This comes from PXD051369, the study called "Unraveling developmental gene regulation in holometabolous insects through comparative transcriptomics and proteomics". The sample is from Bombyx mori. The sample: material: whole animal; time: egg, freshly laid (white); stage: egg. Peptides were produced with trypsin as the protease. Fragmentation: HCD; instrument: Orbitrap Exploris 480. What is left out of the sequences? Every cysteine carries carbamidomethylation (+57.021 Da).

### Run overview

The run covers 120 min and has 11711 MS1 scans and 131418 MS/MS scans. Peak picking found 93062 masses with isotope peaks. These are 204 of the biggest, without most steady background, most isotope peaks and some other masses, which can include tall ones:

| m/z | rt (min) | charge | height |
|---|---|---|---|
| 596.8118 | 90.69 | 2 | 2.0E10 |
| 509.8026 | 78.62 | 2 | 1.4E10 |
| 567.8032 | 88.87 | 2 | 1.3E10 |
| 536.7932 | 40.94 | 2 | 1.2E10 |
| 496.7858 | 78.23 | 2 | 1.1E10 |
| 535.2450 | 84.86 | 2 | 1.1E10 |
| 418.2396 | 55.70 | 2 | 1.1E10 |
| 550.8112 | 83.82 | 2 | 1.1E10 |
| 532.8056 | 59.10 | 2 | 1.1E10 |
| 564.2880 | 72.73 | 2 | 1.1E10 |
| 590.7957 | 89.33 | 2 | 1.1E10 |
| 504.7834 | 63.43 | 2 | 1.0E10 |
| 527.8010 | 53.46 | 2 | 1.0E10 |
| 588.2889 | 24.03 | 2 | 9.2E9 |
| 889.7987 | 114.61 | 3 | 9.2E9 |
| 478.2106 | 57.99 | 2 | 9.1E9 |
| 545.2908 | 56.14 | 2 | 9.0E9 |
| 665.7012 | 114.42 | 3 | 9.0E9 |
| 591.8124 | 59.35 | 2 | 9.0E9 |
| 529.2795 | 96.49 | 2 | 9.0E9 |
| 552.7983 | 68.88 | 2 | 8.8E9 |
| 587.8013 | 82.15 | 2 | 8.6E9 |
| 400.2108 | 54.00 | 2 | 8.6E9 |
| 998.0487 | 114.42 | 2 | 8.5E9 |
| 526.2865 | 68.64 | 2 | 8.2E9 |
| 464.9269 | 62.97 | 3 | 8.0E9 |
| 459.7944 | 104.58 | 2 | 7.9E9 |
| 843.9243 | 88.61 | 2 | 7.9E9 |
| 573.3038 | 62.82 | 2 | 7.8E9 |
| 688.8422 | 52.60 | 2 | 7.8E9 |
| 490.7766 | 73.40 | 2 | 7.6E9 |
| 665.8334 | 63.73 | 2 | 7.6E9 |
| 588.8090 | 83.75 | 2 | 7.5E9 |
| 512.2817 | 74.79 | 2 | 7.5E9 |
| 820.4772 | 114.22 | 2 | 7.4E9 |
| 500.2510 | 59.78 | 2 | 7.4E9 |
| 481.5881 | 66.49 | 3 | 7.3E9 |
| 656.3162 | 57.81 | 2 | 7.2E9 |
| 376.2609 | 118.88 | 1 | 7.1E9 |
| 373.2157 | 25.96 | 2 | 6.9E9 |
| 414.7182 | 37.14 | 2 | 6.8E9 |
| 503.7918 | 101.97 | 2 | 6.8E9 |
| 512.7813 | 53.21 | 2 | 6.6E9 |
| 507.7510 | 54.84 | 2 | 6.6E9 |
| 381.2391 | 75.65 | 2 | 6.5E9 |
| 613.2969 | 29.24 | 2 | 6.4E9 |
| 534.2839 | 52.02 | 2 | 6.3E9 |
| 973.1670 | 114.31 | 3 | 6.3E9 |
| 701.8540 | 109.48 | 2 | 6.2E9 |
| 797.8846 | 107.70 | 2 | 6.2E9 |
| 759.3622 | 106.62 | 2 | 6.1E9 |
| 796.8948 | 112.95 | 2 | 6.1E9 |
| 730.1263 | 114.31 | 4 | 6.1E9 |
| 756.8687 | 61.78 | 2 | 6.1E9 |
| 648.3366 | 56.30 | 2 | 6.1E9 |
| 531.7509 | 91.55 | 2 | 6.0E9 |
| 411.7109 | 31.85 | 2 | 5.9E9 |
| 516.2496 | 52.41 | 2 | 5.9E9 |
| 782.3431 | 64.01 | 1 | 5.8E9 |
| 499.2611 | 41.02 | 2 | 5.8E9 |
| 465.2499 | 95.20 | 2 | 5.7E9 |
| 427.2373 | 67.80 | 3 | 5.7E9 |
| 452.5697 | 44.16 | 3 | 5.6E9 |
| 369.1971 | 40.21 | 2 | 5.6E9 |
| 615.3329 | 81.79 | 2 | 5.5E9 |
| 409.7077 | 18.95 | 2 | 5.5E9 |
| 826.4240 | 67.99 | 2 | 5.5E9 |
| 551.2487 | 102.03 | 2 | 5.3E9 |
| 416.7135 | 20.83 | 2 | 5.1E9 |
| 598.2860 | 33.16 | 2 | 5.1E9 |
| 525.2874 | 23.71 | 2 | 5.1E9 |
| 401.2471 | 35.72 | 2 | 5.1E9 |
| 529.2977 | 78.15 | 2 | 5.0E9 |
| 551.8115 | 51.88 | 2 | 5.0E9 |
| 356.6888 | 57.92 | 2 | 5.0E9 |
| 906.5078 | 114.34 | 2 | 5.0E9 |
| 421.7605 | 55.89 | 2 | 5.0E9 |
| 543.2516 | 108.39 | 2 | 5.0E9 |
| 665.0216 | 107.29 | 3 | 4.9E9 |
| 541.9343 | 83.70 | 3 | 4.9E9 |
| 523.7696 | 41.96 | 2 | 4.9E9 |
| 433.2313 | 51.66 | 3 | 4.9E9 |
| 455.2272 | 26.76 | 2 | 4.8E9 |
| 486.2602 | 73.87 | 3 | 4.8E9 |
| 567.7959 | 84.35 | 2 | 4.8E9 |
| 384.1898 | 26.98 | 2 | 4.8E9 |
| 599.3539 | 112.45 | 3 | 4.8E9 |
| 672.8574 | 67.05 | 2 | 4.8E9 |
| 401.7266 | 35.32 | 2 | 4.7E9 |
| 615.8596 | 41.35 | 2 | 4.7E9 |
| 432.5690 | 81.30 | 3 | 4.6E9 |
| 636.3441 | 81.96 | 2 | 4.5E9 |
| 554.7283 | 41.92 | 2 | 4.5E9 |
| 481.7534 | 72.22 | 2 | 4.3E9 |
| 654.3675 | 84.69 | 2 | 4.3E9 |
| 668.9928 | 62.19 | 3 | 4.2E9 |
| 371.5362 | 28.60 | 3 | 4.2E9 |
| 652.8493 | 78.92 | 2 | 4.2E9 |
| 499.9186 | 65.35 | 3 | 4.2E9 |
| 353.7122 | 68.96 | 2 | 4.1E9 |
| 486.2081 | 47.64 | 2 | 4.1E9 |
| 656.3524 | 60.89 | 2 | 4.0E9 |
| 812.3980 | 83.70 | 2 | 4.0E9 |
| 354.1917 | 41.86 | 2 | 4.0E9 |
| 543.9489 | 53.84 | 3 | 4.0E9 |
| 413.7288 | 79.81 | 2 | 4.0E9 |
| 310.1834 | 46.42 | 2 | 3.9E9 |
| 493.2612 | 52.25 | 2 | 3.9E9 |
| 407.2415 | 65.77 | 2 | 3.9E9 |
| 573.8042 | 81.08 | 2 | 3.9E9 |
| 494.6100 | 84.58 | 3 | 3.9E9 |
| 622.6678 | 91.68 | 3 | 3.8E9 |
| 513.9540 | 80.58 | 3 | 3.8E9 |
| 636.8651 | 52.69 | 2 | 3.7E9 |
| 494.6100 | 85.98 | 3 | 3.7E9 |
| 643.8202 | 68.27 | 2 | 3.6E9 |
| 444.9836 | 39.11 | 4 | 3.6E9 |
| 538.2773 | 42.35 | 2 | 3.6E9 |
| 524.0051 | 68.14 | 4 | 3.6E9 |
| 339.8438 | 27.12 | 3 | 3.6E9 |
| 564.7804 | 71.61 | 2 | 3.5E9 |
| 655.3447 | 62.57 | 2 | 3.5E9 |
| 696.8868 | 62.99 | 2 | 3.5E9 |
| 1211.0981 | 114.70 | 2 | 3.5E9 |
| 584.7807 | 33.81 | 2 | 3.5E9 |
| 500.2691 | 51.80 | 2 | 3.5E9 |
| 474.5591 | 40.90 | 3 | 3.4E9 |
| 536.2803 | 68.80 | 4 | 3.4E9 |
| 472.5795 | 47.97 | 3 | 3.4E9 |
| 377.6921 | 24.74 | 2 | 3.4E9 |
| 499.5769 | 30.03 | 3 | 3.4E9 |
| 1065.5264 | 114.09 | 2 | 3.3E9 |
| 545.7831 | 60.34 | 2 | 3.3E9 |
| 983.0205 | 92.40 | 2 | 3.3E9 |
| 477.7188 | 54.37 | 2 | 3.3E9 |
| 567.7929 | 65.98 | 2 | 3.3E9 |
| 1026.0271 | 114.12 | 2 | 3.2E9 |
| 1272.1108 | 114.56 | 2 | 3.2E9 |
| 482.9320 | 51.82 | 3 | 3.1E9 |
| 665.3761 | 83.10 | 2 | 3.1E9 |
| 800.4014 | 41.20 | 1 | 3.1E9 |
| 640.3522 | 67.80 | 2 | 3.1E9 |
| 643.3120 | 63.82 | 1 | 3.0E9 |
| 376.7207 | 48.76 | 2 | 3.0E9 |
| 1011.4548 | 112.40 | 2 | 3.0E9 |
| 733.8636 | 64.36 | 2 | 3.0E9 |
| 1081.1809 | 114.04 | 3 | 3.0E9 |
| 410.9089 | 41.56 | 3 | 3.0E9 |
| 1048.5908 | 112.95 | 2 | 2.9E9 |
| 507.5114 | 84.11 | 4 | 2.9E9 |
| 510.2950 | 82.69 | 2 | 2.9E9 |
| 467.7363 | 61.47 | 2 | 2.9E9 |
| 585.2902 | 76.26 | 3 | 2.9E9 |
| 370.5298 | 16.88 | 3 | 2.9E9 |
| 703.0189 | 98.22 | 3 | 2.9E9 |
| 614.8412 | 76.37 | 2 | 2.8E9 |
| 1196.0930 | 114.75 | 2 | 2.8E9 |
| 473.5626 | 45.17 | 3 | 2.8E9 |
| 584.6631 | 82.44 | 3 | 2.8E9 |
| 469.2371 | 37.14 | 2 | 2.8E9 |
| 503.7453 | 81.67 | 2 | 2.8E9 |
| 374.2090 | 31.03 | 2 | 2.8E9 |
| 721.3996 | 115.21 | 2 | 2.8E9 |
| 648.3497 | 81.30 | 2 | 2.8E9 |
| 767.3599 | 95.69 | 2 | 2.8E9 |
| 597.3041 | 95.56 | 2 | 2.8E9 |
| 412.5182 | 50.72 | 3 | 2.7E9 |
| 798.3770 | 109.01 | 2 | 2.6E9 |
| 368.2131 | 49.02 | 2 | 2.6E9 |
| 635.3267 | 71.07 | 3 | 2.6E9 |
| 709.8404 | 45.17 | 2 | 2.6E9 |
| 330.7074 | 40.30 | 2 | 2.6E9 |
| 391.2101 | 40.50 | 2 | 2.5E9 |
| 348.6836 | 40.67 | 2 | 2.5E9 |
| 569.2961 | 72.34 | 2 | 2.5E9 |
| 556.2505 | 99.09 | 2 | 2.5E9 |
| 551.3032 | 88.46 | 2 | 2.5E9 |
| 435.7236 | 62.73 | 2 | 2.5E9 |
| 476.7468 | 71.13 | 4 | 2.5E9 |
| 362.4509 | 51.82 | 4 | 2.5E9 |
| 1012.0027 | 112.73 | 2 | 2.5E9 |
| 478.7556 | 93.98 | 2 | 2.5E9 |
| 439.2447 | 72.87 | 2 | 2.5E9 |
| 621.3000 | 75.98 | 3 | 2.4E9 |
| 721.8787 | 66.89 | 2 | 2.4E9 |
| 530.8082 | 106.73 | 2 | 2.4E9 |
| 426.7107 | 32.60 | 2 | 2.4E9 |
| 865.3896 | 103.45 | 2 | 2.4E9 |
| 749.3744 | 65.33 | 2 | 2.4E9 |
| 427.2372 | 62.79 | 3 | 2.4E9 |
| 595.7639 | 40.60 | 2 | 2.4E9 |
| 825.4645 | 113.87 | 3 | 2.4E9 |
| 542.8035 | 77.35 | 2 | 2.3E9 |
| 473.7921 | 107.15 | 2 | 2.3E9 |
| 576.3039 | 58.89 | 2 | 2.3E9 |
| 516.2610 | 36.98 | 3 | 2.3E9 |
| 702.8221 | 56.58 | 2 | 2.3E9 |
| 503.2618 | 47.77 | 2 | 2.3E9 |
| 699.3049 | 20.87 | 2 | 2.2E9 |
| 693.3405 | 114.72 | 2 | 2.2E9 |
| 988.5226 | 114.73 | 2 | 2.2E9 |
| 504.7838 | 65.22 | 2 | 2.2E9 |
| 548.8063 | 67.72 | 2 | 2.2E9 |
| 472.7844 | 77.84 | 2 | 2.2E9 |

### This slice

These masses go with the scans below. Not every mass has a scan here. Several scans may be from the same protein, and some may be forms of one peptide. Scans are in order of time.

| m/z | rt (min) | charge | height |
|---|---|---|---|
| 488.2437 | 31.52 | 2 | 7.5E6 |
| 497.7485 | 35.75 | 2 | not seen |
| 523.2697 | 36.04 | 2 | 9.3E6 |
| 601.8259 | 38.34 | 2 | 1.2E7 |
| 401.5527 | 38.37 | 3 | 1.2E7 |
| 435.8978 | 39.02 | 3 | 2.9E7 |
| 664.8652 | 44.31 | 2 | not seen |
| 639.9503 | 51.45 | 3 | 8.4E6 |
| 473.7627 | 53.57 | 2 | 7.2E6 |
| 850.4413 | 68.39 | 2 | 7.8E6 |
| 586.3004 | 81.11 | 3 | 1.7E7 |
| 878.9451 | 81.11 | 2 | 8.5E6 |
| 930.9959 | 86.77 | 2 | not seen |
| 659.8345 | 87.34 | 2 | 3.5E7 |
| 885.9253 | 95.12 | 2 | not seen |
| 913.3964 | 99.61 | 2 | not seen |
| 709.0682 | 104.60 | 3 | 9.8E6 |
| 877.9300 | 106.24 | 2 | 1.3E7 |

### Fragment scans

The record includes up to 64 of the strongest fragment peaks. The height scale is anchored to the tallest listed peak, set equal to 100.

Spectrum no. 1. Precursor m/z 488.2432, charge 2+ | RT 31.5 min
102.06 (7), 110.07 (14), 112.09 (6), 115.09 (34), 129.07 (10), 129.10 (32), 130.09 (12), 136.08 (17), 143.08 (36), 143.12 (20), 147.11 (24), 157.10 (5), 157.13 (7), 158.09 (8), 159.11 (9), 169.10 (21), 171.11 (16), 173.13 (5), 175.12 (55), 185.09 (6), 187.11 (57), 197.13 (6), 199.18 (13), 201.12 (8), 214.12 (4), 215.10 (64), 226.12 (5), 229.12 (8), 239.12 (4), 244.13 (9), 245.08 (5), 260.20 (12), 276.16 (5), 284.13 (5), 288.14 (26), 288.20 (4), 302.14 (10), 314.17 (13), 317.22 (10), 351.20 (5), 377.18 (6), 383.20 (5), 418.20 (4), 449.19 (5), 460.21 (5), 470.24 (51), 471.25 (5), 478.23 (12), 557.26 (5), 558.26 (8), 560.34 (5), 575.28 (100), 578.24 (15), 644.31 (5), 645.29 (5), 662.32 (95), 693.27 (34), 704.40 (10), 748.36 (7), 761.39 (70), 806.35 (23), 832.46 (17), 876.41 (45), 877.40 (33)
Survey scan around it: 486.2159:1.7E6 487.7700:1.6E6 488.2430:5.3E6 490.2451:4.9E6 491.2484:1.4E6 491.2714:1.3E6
Rank 1: VDVSPTSDR (prob. 0.99)
Protein: Aconitate hydratase, mitochondrial (A0A8R1WL36)
Assigned peaks: 575.28 = y5; 662.32 = y6; 215.10 = b2; 187.11 = a2; 175.12 = y1; 876.41 = y8; 288.14 = y5++; 314.17 = b3; 478.23 = y4; 302.14 = internal-DVS; 558.26 = y5-NH3; 158.09 = y1-NH3; 112.09 = imm. R-NH3; 377.18 = y3; 185.09 = internal-SP; 383.20 = b4-H2O; 645.29 = y6-NH3; 284.13 = internal-DVS-H2O; 460.21 = y4-H2O; 157.10 = internal-SP-CO; 644.31 = y6-H2O

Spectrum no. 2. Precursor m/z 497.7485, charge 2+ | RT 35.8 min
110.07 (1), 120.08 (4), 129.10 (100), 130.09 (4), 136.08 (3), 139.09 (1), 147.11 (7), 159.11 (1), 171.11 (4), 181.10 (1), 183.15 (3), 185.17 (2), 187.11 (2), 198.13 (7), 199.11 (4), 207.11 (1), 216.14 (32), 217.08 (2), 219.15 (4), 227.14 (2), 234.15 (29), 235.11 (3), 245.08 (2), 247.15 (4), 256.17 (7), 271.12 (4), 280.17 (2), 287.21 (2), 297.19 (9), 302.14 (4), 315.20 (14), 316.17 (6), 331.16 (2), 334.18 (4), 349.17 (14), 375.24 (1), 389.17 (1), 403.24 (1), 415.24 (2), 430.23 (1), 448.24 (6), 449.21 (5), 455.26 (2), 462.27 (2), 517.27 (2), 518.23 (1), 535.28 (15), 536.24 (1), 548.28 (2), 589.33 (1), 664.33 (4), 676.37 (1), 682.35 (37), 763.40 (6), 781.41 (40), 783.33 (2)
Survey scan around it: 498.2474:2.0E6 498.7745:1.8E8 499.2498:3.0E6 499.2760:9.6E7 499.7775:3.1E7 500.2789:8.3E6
Rank 1: DEVQAYAAK (prob. 0.80)
Protein: AP-2 complex subunit alpha (101739513, A0A8R1WR37), if the peptide is right
Assigned peaks: 129.10 = y1-H2O; 147.11 = y1; 130.09 = y1-NH3; 136.08 = imm. Y; 245.08 = b2; 217.08 = a2

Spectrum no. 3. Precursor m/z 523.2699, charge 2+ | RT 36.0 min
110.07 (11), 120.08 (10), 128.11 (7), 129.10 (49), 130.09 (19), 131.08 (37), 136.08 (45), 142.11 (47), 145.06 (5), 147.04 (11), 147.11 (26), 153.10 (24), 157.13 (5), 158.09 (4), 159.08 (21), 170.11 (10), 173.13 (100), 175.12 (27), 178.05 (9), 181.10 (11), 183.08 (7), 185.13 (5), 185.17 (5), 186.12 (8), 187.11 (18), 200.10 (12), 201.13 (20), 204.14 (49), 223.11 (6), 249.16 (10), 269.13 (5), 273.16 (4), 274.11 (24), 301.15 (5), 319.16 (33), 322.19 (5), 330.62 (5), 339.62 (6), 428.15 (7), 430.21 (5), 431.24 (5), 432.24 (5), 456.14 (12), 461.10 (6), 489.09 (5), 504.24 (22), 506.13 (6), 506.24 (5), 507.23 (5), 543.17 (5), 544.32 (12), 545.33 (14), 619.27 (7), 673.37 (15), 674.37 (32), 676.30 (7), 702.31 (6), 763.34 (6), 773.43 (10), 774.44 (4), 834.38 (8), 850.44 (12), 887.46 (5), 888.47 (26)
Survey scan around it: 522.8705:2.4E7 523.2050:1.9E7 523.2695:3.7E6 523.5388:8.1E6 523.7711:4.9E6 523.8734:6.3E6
Rank 1: SADVELQQR (prob. 0.99)
Protein: AP-2 complex subunit alpha (101739513, A0A8R1WR37)
Assigned peaks: 131.08 = a2; 175.12 = y1; 274.11 = b3; 159.08 = b2; 673.37 = y5; 544.32 = y4; 431.24 = y3; 887.46 = y7; 158.09 = y1-NH3

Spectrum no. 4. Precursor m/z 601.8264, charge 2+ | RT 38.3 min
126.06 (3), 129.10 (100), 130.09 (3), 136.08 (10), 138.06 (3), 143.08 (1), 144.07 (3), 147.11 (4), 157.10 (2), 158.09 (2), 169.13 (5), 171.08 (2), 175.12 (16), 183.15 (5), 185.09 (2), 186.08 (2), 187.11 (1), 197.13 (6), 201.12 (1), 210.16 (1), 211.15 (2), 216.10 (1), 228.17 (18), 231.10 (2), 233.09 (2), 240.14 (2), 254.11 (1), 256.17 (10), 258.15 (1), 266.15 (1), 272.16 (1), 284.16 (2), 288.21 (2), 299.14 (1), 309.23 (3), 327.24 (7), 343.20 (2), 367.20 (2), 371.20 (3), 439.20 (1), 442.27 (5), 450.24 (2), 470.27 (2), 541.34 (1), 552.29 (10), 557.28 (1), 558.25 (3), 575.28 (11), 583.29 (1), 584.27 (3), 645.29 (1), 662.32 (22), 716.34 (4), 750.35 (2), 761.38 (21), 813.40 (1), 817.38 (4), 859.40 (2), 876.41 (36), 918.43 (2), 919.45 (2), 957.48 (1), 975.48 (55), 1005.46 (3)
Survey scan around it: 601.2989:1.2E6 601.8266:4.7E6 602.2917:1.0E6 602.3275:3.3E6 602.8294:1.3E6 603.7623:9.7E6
Relative to scan 1, this peptide measures about 227.17 Da heavier. The peaks in common include scan 1's y1, y5, y6 and y8. Moved by the same mass: that scan's b2 to 442.27 (b4 here), b3 to 541.34 (b5 here).
Rank 1: VKVDVSPTSDR (prob. 0.99)
Protein: Aconitate hydratase, mitochondrial (A0A8R1WL36)
Assigned peaks: 975.48 = y9; 876.41 = y8; 662.32 = y6; 761.38 = y7; 228.17 = b2; 175.12 = y1; 575.28 = y5; 552.29 = y10++; 327.24 = b3; 442.27 = b4; 558.25 = y5-NH3; 309.23 = b3-H2O; 211.15 = b2-NH3; 343.20 = internal-KVD; 284.16 = internal-VSP; 157.10 = internal-SP-CO; 158.09 = y1-NH3; 185.09 = internal-SP; 210.16 = b2-H2O; 266.15 = internal-VSP-H2O; 541.34 = b5; 645.29 = y6-NH3; 187.11 = internal-VS

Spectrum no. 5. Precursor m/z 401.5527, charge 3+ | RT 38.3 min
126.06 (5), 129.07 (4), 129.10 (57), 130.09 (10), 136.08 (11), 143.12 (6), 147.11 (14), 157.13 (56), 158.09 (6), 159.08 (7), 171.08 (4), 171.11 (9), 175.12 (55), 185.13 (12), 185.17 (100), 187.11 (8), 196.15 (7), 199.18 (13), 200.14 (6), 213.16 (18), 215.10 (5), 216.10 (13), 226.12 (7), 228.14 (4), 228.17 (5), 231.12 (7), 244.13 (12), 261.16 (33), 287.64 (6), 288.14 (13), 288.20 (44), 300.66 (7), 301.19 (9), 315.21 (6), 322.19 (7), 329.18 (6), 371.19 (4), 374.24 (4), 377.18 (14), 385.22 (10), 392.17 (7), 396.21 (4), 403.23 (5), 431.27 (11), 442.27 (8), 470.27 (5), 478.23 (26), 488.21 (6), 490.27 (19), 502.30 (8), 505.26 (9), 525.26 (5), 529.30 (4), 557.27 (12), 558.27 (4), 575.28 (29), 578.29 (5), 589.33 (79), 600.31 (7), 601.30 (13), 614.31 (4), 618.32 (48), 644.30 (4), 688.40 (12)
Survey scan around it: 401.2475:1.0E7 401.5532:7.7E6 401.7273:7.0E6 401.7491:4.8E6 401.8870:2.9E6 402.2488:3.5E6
The same neutral mass as scan 4, in a different charge state and at about the same time. The peaks in common include that scan's b2, b4, y1 and y5.
Rank 1: VKVDVSPTSDR (prob. 0.99)
Protein: Aconitate hydratase, mitochondrial (A0A8R1WL36)
Assigned peaks: 175.12 = y1; 575.28 = y5; 478.23 = y4; 377.18 = y3; 288.14 = y5++; 557.27 = y5-H2O; 442.27 = b4; 158.09 = y1-NH3; 228.17 = b2; 644.30 = y6-H2O
Likely interfering peptide: LVSAGINK [z=2] - 147.11 = y1; 213.16 = b2; 261.16 = y2; 374.24 = y3; 431.27 = y4; 502.30 = y5; 589.33 = y6; 688.40 = y7

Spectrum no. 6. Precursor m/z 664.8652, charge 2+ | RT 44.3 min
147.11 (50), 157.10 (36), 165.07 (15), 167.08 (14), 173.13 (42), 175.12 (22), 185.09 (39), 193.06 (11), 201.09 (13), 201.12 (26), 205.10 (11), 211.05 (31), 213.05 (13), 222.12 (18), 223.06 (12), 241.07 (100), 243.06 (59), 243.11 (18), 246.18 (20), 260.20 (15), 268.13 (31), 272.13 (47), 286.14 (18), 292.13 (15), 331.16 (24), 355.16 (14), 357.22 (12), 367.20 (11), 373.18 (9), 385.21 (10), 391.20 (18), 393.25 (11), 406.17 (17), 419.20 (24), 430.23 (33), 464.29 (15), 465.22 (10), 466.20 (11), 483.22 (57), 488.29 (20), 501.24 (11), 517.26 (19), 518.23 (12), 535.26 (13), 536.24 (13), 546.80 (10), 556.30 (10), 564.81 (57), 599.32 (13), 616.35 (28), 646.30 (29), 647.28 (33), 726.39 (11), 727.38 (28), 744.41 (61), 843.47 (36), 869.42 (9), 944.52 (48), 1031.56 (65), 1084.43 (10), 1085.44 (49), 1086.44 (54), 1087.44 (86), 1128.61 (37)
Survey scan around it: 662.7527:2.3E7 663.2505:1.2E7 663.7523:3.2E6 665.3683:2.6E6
Rank 1: ISPSTVQQNNIK (prob. 0.99)
Protein: AP-2 complex subunit alpha (101739513, A0A8R1WR37)
Assigned peaks: 1031.56 = y9; 744.41 = y6; 564.81 = y10++; 147.11 = y1; 944.52 = y8; 272.13 = internal-SPS; 173.13 = a2; 1128.61 = y10; 843.47 = y7; 268.13 = internal-PST-H2O; 616.35 = y5; 727.38 = y6-NH3; 201.12 = b2; 488.29 = y4; 286.14 = internal-PST; 260.20 = y2; 599.32 = y5-NH3; 357.22 = y3-NH3; 367.20 = b4-H2O; 556.30 = y10-NH3++; 385.21 = b4; 373.18 = internal-SPST

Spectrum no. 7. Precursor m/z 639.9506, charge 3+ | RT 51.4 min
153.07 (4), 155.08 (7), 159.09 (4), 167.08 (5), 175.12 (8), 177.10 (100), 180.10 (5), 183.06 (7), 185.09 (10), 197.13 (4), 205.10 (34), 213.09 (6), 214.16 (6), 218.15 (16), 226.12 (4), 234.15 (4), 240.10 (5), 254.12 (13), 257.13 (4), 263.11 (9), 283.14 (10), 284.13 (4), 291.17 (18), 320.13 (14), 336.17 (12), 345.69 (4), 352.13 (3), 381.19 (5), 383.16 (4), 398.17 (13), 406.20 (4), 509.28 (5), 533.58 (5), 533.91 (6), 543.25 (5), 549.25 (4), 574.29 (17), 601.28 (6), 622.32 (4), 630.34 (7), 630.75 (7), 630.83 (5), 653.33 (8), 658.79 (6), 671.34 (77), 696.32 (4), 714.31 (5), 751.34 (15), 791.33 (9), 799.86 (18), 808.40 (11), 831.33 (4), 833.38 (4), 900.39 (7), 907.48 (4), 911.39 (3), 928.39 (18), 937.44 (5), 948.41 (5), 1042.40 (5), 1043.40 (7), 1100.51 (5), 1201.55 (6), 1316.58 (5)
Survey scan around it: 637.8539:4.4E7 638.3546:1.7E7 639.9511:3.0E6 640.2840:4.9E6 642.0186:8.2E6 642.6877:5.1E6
Rank 1: GFDPGQDTYEHPPADGSK (prob. 0.99)
Protein: Aconitate hydratase, mitochondrial (A0A8R1WL36)
Assigned peaks: 177.10 = a2; 671.34 = y7; 205.10 = b2; 291.17 = y3; 799.86 = y15++; 574.29 = y6; 751.34 = y14++; 320.13 = b3; 398.17 = internal-DPGQ; 336.17 = y7++; 808.40 = y8; 185.09 = internal-DP-CO; 283.14 = internal-PGQ; 263.11 = internal-FD; 653.33 = y7-H2O; 155.08 = internal-PG; 533.91 = y15+++ iso1; 658.79 = y12++; 1201.55 = y11; 213.09 = internal-DP; 601.28 = y11++; 1316.58 = y12; 937.44 = y9; 533.58 = y15+++; 1100.51 = y10; 714.31 = y13-NH3++; 234.15 = y2; 406.20 = y4

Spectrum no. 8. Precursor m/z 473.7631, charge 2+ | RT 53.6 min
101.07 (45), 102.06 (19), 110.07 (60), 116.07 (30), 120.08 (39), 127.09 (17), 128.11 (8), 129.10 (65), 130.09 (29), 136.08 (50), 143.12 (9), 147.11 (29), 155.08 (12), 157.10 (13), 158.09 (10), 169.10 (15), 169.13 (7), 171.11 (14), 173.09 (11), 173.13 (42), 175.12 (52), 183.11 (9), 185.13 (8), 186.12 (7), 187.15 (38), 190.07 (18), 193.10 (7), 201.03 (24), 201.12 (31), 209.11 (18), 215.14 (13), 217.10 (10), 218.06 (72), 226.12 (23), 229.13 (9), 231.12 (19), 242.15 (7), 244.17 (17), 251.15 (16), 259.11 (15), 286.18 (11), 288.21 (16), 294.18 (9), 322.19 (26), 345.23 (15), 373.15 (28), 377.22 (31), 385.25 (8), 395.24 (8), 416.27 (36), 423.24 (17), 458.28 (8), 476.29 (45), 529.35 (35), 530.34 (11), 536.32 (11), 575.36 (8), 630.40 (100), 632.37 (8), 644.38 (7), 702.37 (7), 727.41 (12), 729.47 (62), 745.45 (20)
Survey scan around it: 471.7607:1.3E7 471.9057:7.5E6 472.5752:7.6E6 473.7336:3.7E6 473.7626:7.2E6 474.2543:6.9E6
Rank 1: GCVTLAVAR (prob. 0.98)
Protein: AP-2 complex subunit alpha (101739513, A0A8R1WR37)
Assigned peaks: 630.40 = y6; 218.06 = b2; 729.47 = y7; 175.12 = y1; 416.27 = y4; 529.35 = y5; 190.07 = a2; 345.23 = y3; 286.18 = internal-TLA; 158.09 = y1-NH3; 229.13 = y2-NH3; 385.25 = internal-VTLA; 242.15 = internal-AVA

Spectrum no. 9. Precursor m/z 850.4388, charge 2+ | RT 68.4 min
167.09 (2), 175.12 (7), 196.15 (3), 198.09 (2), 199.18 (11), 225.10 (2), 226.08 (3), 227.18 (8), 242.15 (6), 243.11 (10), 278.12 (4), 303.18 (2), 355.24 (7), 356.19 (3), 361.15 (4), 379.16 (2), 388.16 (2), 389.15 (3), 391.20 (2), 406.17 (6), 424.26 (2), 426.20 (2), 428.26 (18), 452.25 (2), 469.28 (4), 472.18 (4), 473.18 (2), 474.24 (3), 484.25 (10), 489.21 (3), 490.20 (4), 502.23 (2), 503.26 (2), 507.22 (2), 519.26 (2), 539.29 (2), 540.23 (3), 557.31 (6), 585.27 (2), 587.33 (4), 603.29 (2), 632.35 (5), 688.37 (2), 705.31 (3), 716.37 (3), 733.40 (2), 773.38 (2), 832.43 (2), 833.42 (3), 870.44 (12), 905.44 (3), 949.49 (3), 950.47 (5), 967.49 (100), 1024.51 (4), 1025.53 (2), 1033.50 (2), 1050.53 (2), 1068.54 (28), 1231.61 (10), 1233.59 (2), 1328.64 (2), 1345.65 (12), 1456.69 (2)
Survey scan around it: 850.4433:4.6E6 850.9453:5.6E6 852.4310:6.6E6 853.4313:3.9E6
Rank 1: LLQNYTPPSEEPGVR (prob. 0.99)
Protein: AP-2 complex subunit alpha (101739513, A0A8R1WR37)
Assigned peaks: 967.49 = y9; 1068.54 = y10; 428.26 = y4; 1345.65 = y12; 870.44 = y8; 199.18 = a2; 1231.61 = y11; 484.25 = y9++; 243.11 = internal-QN; 227.18 = b2; 355.24 = b3; 175.12 = y1; 557.31 = y5; 242.15 = internal-LQ; 406.17 = internal-QNY; 950.47 = y9-NH3; 632.35 = b5; 361.15 = internal-NYT-H2O; 469.28 = b4; 278.12 = internal-NY; 716.37 = b6-NH3; 356.19 = internal-LQN; 949.49 = y9-H2O; 379.16 = internal-NYT; 519.26 = internal-LQNY; 733.40 = b6; 507.22 = internal-QNYT; 1050.53 = y10-H2O; 773.38 = y7; 452.25 = b4-NH3; 1456.69 = y13-NH3

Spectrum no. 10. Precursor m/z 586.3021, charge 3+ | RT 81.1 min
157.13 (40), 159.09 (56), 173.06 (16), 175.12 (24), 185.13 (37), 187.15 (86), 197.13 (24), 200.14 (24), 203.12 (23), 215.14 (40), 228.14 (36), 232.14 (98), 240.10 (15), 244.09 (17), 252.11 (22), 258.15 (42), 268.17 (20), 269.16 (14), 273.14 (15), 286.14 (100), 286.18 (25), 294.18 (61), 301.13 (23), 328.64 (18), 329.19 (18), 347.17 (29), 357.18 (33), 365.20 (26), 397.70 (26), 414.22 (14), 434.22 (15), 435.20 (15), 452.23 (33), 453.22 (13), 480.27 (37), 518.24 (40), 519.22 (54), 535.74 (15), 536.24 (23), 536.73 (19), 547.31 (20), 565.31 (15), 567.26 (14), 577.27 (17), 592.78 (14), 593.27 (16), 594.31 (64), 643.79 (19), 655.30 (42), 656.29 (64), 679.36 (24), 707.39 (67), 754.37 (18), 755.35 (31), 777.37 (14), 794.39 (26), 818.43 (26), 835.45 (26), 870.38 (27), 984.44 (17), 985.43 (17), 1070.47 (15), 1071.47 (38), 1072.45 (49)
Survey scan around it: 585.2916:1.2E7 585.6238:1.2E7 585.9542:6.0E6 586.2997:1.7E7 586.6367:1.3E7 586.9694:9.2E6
Rank 1: LNHSLNDQQINWFK (prob. 0.99)
Protein: Aconitate hydratase, mitochondrial (A0A8R1WL36)
Assigned peaks: 707.39 = y5; 594.31 = y4; 294.18 = y2; 159.09 = imm. W; 480.27 = y3; 228.14 = b2; 452.23 = b4; 397.70 = b7++; 794.39 = b7; 818.43 = y6-NH3; 835.45 = y6; 365.20 = b3; 679.36 = b6; 200.14 = a2; 547.31 = b5-H2O; 565.31 = b5; 434.22 = b4-H2O; 435.20 = b4-NH3; 777.37 = b7-NH3; 414.22 = internal-INW
Likely interfering peptide: DGLALTLSNDVHGNDGR [z=3] - 173.06 = b2; 175.12 = y1; 232.14 = y2; 286.14 = b3; 347.17 = y3; 357.18 = b4; 518.24 = y5; 655.30 = y6; 754.37 = y7; 1070.47 = y10

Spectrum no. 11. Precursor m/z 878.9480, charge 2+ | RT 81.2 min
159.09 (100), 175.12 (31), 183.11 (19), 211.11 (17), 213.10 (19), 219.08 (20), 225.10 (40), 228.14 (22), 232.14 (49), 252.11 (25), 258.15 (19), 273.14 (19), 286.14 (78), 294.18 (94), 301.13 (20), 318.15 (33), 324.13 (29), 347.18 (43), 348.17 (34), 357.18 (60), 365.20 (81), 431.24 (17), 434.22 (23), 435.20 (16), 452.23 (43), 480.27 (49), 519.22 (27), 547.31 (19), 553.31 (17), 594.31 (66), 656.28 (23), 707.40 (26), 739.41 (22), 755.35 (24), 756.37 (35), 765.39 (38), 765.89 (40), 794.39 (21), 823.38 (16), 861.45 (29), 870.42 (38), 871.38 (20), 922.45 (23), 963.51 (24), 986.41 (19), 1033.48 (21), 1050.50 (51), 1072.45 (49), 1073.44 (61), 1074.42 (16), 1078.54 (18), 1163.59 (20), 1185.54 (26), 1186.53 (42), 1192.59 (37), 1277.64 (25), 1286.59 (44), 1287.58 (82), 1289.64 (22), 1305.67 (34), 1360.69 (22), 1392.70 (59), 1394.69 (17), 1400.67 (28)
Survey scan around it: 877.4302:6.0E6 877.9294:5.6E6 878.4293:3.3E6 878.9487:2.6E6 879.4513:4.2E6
Same neutral mass as scan 10, in a different charge state and at about the same time. Recurring here: that scan's b2, b3, b4, b7, y2, y3, y4 and y5.
Rank 1: LNHSLNDQQINWFK (prob. 0.99)
Protein: Aconitate hydratase, mitochondrial (A0A8R1WL36)
Assigned peaks: 159.09 = imm. W; 294.18 = y2; 365.20 = b3; 594.31 = y4; 1392.70 = y11; 1050.50 = b9; 480.27 = y3; 452.23 = b4; 765.89 = y12++ iso1; 225.10 = internal-HS; 765.39 = y12++; 1192.59 = y9; 348.17 = b3-NH3; 1305.67 = y10; 707.40 = y5; 252.11 = internal-NH; 1277.64 = b11; 963.51 = y7; 434.22 = b4-H2O; 922.45 = b8; 228.14 = b2; 1033.48 = b9-NH3; 794.39 = b7; 301.13 = internal-NW; 1163.59 = b10; 547.31 = b5-H2O; 273.14 = internal-NW-CO; 1078.54 = y8; 211.11 = b2-NH3; 435.20 = b4-NH3

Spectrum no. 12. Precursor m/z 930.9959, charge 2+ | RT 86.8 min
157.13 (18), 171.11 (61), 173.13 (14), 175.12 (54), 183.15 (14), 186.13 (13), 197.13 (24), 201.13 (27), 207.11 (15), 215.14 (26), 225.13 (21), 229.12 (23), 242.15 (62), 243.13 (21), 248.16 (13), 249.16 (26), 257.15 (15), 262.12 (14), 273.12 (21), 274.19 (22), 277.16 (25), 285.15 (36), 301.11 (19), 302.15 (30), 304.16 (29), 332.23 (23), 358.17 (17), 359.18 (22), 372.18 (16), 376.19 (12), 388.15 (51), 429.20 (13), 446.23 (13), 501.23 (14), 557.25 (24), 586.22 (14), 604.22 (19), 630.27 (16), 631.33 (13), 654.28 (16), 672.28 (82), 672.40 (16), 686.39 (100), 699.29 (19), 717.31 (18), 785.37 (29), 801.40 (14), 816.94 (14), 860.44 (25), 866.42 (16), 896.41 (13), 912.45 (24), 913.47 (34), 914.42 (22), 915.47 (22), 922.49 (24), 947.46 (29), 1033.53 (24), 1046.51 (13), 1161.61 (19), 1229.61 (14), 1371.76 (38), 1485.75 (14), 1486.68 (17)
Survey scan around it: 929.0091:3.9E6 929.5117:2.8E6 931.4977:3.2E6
Rank 1: LDFNPLKDELTGADGKK (prob. 0.90)
Protein: Aconitate hydratase, mitochondrial (A0A8R1WL36)
Assigned peaks: 686.39 = y13++; 1371.76 = y13; 785.37 = b15-NH3++; 201.13 = a2; 1033.53 = y10; 922.49 = parent-NH3++; 229.12 = b2; 332.23 = y3; 1161.61 = y11; 816.94 = y15++; 376.19 = b3

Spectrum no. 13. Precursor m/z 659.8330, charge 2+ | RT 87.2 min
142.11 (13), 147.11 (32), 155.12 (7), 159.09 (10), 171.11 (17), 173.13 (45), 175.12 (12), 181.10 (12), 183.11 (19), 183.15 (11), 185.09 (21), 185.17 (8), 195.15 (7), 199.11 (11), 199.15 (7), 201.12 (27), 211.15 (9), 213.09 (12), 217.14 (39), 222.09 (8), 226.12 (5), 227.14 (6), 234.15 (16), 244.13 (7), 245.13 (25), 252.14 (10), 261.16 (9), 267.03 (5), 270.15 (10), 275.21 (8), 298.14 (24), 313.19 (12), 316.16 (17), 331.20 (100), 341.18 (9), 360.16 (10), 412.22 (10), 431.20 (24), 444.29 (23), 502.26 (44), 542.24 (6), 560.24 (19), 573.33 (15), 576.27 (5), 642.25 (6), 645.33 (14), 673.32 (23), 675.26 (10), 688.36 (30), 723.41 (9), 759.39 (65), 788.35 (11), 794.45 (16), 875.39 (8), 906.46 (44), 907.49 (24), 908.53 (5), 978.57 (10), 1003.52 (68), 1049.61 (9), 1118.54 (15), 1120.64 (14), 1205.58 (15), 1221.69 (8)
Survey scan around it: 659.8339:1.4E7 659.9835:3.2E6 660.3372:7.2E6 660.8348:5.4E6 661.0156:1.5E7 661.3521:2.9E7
Rank 1: LSDPFADELPSK (prob. 0.99)
Protein: Aconitate hydratase, mitochondrial (A0A8R1WL36)
Assigned peaks: 331.20 = y3; 1003.52 = y9; 759.39 = y7; 173.13 = a2; 906.46 = y8; 502.26 = y9++; 217.14 = internal-PF-CO; 147.11 = y1; 688.36 = y6; 201.12 = b2; 245.13 = internal-PF; 298.14 = b3-H2O; 431.20 = internal-DPFA; 673.32 = internal-PFADEL; 444.29 = y4; 185.09 = internal-PS; 183.11 = b2-H2O; 560.24 = internal-PFADE; 234.15 = y2; 1205.58 = y11; 1118.54 = y10; 573.33 = y5; 213.09 = internal-DP; 313.19 = y3-H2O; 183.15 = internal-LP-CO; 360.16 = internal-DPF; 211.15 = internal-LP; 875.39 = b8

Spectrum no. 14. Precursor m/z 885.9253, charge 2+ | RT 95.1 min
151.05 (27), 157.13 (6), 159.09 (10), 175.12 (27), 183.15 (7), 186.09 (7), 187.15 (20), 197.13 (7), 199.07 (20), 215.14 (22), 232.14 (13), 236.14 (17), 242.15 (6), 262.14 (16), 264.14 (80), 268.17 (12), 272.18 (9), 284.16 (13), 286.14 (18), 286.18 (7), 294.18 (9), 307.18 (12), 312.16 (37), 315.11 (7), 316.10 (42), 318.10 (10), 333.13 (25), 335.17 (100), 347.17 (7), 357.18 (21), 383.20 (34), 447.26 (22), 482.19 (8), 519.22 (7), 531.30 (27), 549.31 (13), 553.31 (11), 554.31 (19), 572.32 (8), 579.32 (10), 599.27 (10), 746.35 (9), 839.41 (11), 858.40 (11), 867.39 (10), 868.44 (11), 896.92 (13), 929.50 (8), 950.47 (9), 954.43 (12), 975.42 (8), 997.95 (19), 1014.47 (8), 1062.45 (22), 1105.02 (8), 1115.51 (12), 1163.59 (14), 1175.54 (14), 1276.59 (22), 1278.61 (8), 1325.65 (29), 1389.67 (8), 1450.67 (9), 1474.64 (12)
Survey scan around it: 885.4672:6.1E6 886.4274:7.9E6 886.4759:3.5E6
Rank 1: QGM[Oxidation]LPLTFANAADYDK (prob. 0.90)
Protein: Aconitate hydratase, mitochondrial (A0A8R1WL36)
Assigned peaks: 316.10 = b3-NH3; 1325.65 = y12; 333.13 = b3; 262.14 = y2; 1115.51 = y10; 867.39 = y8; 1014.47 = y9; 186.09 = b2; 315.11 = b3-H2O

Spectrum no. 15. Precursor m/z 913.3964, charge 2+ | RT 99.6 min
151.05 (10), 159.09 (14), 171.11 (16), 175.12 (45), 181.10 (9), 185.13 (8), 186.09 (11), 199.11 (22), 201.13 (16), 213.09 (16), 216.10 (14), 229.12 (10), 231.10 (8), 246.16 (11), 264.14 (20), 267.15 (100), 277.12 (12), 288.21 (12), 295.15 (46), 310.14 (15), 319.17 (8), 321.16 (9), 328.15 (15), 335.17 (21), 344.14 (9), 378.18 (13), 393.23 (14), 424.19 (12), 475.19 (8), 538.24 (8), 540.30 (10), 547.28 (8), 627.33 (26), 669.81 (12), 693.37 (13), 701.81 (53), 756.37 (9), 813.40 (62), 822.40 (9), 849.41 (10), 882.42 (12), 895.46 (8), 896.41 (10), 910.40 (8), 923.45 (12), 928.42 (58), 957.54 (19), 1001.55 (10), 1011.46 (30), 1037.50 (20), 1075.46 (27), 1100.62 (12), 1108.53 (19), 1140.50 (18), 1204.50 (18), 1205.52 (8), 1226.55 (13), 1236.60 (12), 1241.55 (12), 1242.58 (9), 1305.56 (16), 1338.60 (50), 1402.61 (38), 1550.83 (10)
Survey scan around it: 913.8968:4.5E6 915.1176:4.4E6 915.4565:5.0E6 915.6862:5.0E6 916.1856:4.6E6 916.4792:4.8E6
Rank 1: FFEPTEM[Oxidation]N[Deamidated]GESFFAR (prob. 0.99)
Protein: AP-2 complex subunit alpha (101739513, A0A8R1WR37)
Assigned peaks: 267.15 = a2; 813.40 = y7; 928.42 = y8; 701.81 = y12++; 1338.60 = y12-CH4SO; 295.15 = b2; 175.12 = y1; 1402.61 = y12; 1011.46 = y9-CH4SO; 1075.46 = y9; 627.33 = y5; 199.11 = internal-PT; 1140.50 = y10-CH4SO; 1204.50 = y10; 171.11 = internal-PT-CO; 213.09 = internal-TE-H2O; 1305.56 = y11; 328.15 = internal-EPT; 310.14 = internal-EPT-H2O; 393.23 = y3; 277.12 = internal-FE; 424.19 = b3; 1241.55 = y11-CH4SO; 669.81 = y12-CH4SO++; 246.16 = y2; 540.30 = y4; 181.10 = internal-PT-H2O; 756.37 = y6; 538.24 = y9++; 231.10 = internal-TE; 475.19 = internal-PTEM[Oxidation]

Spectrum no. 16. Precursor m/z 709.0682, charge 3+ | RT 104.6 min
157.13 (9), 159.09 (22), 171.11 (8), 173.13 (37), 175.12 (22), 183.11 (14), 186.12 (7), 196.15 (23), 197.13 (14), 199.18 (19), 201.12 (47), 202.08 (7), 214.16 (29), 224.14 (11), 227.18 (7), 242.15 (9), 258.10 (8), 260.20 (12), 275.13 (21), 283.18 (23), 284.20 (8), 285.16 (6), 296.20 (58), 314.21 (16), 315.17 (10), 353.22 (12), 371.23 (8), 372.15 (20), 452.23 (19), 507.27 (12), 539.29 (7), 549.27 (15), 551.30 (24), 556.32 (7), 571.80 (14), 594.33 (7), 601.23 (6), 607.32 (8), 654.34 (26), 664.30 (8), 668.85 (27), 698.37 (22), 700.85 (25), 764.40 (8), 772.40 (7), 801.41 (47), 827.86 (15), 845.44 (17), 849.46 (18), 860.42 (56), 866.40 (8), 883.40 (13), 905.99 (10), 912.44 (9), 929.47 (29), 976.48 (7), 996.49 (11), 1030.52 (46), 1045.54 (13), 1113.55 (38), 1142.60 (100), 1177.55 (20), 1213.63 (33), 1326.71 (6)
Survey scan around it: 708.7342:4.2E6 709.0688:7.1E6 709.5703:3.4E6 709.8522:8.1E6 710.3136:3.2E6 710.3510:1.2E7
Rank 1: ISLLGLNSLAPGKPVDCEIK via the M+1 peak (prob. 0.99)
Protein: Aconitate hydratase, mitochondrial (A0A8R1WL36)
Assigned peaks: 1142.60 = y10; 296.20 = b3-H2O; 860.42 = y7; 201.12 = b2; 173.13 = a2; 1213.63 = y11; 283.18 = internal-PGK; 698.37 = y13-H2O++; 199.18 = internal-LL-CO; 849.46 = y16++; 314.21 = b3; 549.27 = y4; 197.13 = internal-PV; 183.11 = b2-H2O; 571.80 = y10++; 1045.54 = y9; 260.20 = y2; 315.17 = internal-LNS; 905.99 = y17++; 764.40 = y14++; 607.32 = y11++; 171.11 = internal-LG; 664.30 = y5; 371.23 = y3-H2O; 202.08 = internal-NS; 186.12 = internal-GK; 594.33 = internal-PGKPVD; 227.18 = internal-LL; 1326.71 = y12; 285.16 = internal-GLN; 601.23 = internal-PVDCE

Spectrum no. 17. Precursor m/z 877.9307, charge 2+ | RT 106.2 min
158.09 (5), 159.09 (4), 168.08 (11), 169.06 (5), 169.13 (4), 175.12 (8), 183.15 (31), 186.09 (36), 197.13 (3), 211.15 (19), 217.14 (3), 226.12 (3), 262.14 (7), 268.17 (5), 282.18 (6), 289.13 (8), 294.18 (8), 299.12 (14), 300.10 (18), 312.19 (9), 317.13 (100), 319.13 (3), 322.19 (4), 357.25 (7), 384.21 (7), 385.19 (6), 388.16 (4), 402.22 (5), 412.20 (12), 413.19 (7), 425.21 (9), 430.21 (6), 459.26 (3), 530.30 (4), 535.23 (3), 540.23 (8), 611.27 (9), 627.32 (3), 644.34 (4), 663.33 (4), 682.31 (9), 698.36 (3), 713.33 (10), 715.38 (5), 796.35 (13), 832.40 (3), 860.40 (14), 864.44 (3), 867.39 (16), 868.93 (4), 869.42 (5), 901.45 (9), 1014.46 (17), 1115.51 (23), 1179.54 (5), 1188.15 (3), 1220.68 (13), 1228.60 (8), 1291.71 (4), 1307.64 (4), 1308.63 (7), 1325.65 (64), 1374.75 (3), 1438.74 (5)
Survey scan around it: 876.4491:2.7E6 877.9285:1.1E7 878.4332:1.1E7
Relative to scan 14, this peptide measures about 15.99 Da lighter. The peaks in common include that scan's b2, y2, y8, y9, y10 and y12. Moved by the same mass: scan 14's b3 to 317.13.
Rank 1: QGMLPLTFANAADYDK (prob. 0.99)
Protein: Aconitate hydratase, mitochondrial (A0A8R1WL36)
Assigned peaks: 317.13 = b3; 1325.65 = y12; 186.09 = b2; 183.15 = internal-LP-CO; 1115.51 = y10; 211.15 = internal-LP; 300.10 = b3-NH3; 1014.46 = y9; 867.39 = y8; 299.12 = b3-H2O; 796.35 = y7; 412.20 = b4-H2O; 168.08 = b2-H2O; 425.21 = y3; 312.19 = internal-PLT; 682.31 = y6; 611.27 = y5; 289.13 = a3; 1228.60 = y11; 294.18 = internal-PLT-H2O; 540.23 = y4; 262.14 = y2; 413.19 = b4-NH3; 1308.63 = y12-NH3; 430.21 = b4; 1438.74 = y13; 158.09 = a2; 869.42 = parent-NH3++; 169.06 = b2-NH3; 402.22 = a4; 644.34 = internal-PLTFAN; 530.30 = internal-PLTFA; 1307.64 = y12-H2O; 663.33 = y12++; 459.26 = internal-PLTF

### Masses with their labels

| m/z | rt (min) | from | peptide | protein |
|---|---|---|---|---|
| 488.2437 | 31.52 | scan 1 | VDVSPTSDR | Aconitate hydratase, mitochondrial (A0A8R1WL36) |
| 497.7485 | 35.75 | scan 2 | DEVQAYAAK (uncertain) | AP-2 complex subunit alpha (A0A8R1WR37), if the peptide is right |
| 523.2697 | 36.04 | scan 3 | SADVELQQR | AP-2 complex subunit alpha (A0A8R1WR37) |
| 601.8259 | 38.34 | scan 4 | VKVDVSPTSDR | Aconitate hydratase, mitochondrial (A0A8R1WL36) |
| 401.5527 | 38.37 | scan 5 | VKVDVSPTSDR | Aconitate hydratase, mitochondrial (A0A8R1WL36) |
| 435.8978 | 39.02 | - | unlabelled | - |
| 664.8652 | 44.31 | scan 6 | ISPSTVQQNNIK | AP-2 complex subunit alpha (A0A8R1WR37) |
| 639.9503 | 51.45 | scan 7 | GFDPGQDTYEHPPADGSK | Aconitate hydratase, mitochondrial (A0A8R1WL36) |
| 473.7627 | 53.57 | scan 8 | GCVTLAVAR | AP-2 complex subunit alpha (A0A8R1WR37) |
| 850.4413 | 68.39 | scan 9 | LLQNYTPPSEEPGVR | AP-2 complex subunit alpha (A0A8R1WR37) |
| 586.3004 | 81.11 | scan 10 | LNHSLNDQQINWFK | Aconitate hydratase, mitochondrial (A0A8R1WL36) |
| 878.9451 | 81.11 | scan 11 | LNHSLNDQQINWFK | Aconitate hydratase, mitochondrial (A0A8R1WL36) |
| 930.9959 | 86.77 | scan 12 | LDFNPLKDELTGADGKK | Aconitate hydratase, mitochondrial (A0A8R1WL36) |
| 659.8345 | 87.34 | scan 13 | LSDPFADELPSK | Aconitate hydratase, mitochondrial (A0A8R1WL36) |
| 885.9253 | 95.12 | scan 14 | QGM[Oxidation]LPLTFANAADYDK | Aconitate hydratase, mitochondrial (A0A8R1WL36) |
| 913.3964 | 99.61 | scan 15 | FFEPTEM[Oxidation]N[Deamidated]GESFFAR | AP-2 complex subunit alpha (A0A8R1WR37) |
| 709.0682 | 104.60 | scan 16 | ISLLGLNSLAPGKPVDCEIK via the M+1 peak | Aconitate hydratase, mitochondrial (A0A8R1WL36) |
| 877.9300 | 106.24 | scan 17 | QGMLPLTFANAADYDK | Aconitate hydratase, mitochondrial (A0A8R1WL36) |

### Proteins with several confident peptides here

- Scans 1, 4, 5, 7, 10, 11, 12, 13, 14, 16 and 17: 8 peptides of Aconitate hydratase, mitochondrial (A0A8R1WL36). These scans cover residues 511-527, 530-570, 708-723, 730-749 and 760-773 of its 788 residues.
- Scans 3, 6, 8, 9 and 15: 5 peptides of AP-2 complex subunit alpha (101739513, A0A8R1WR37). These scans cover residues 223-231, 263-277, 571-579, 688-699 and 816-830 of its 929 residues. Scan 2 may belong here too.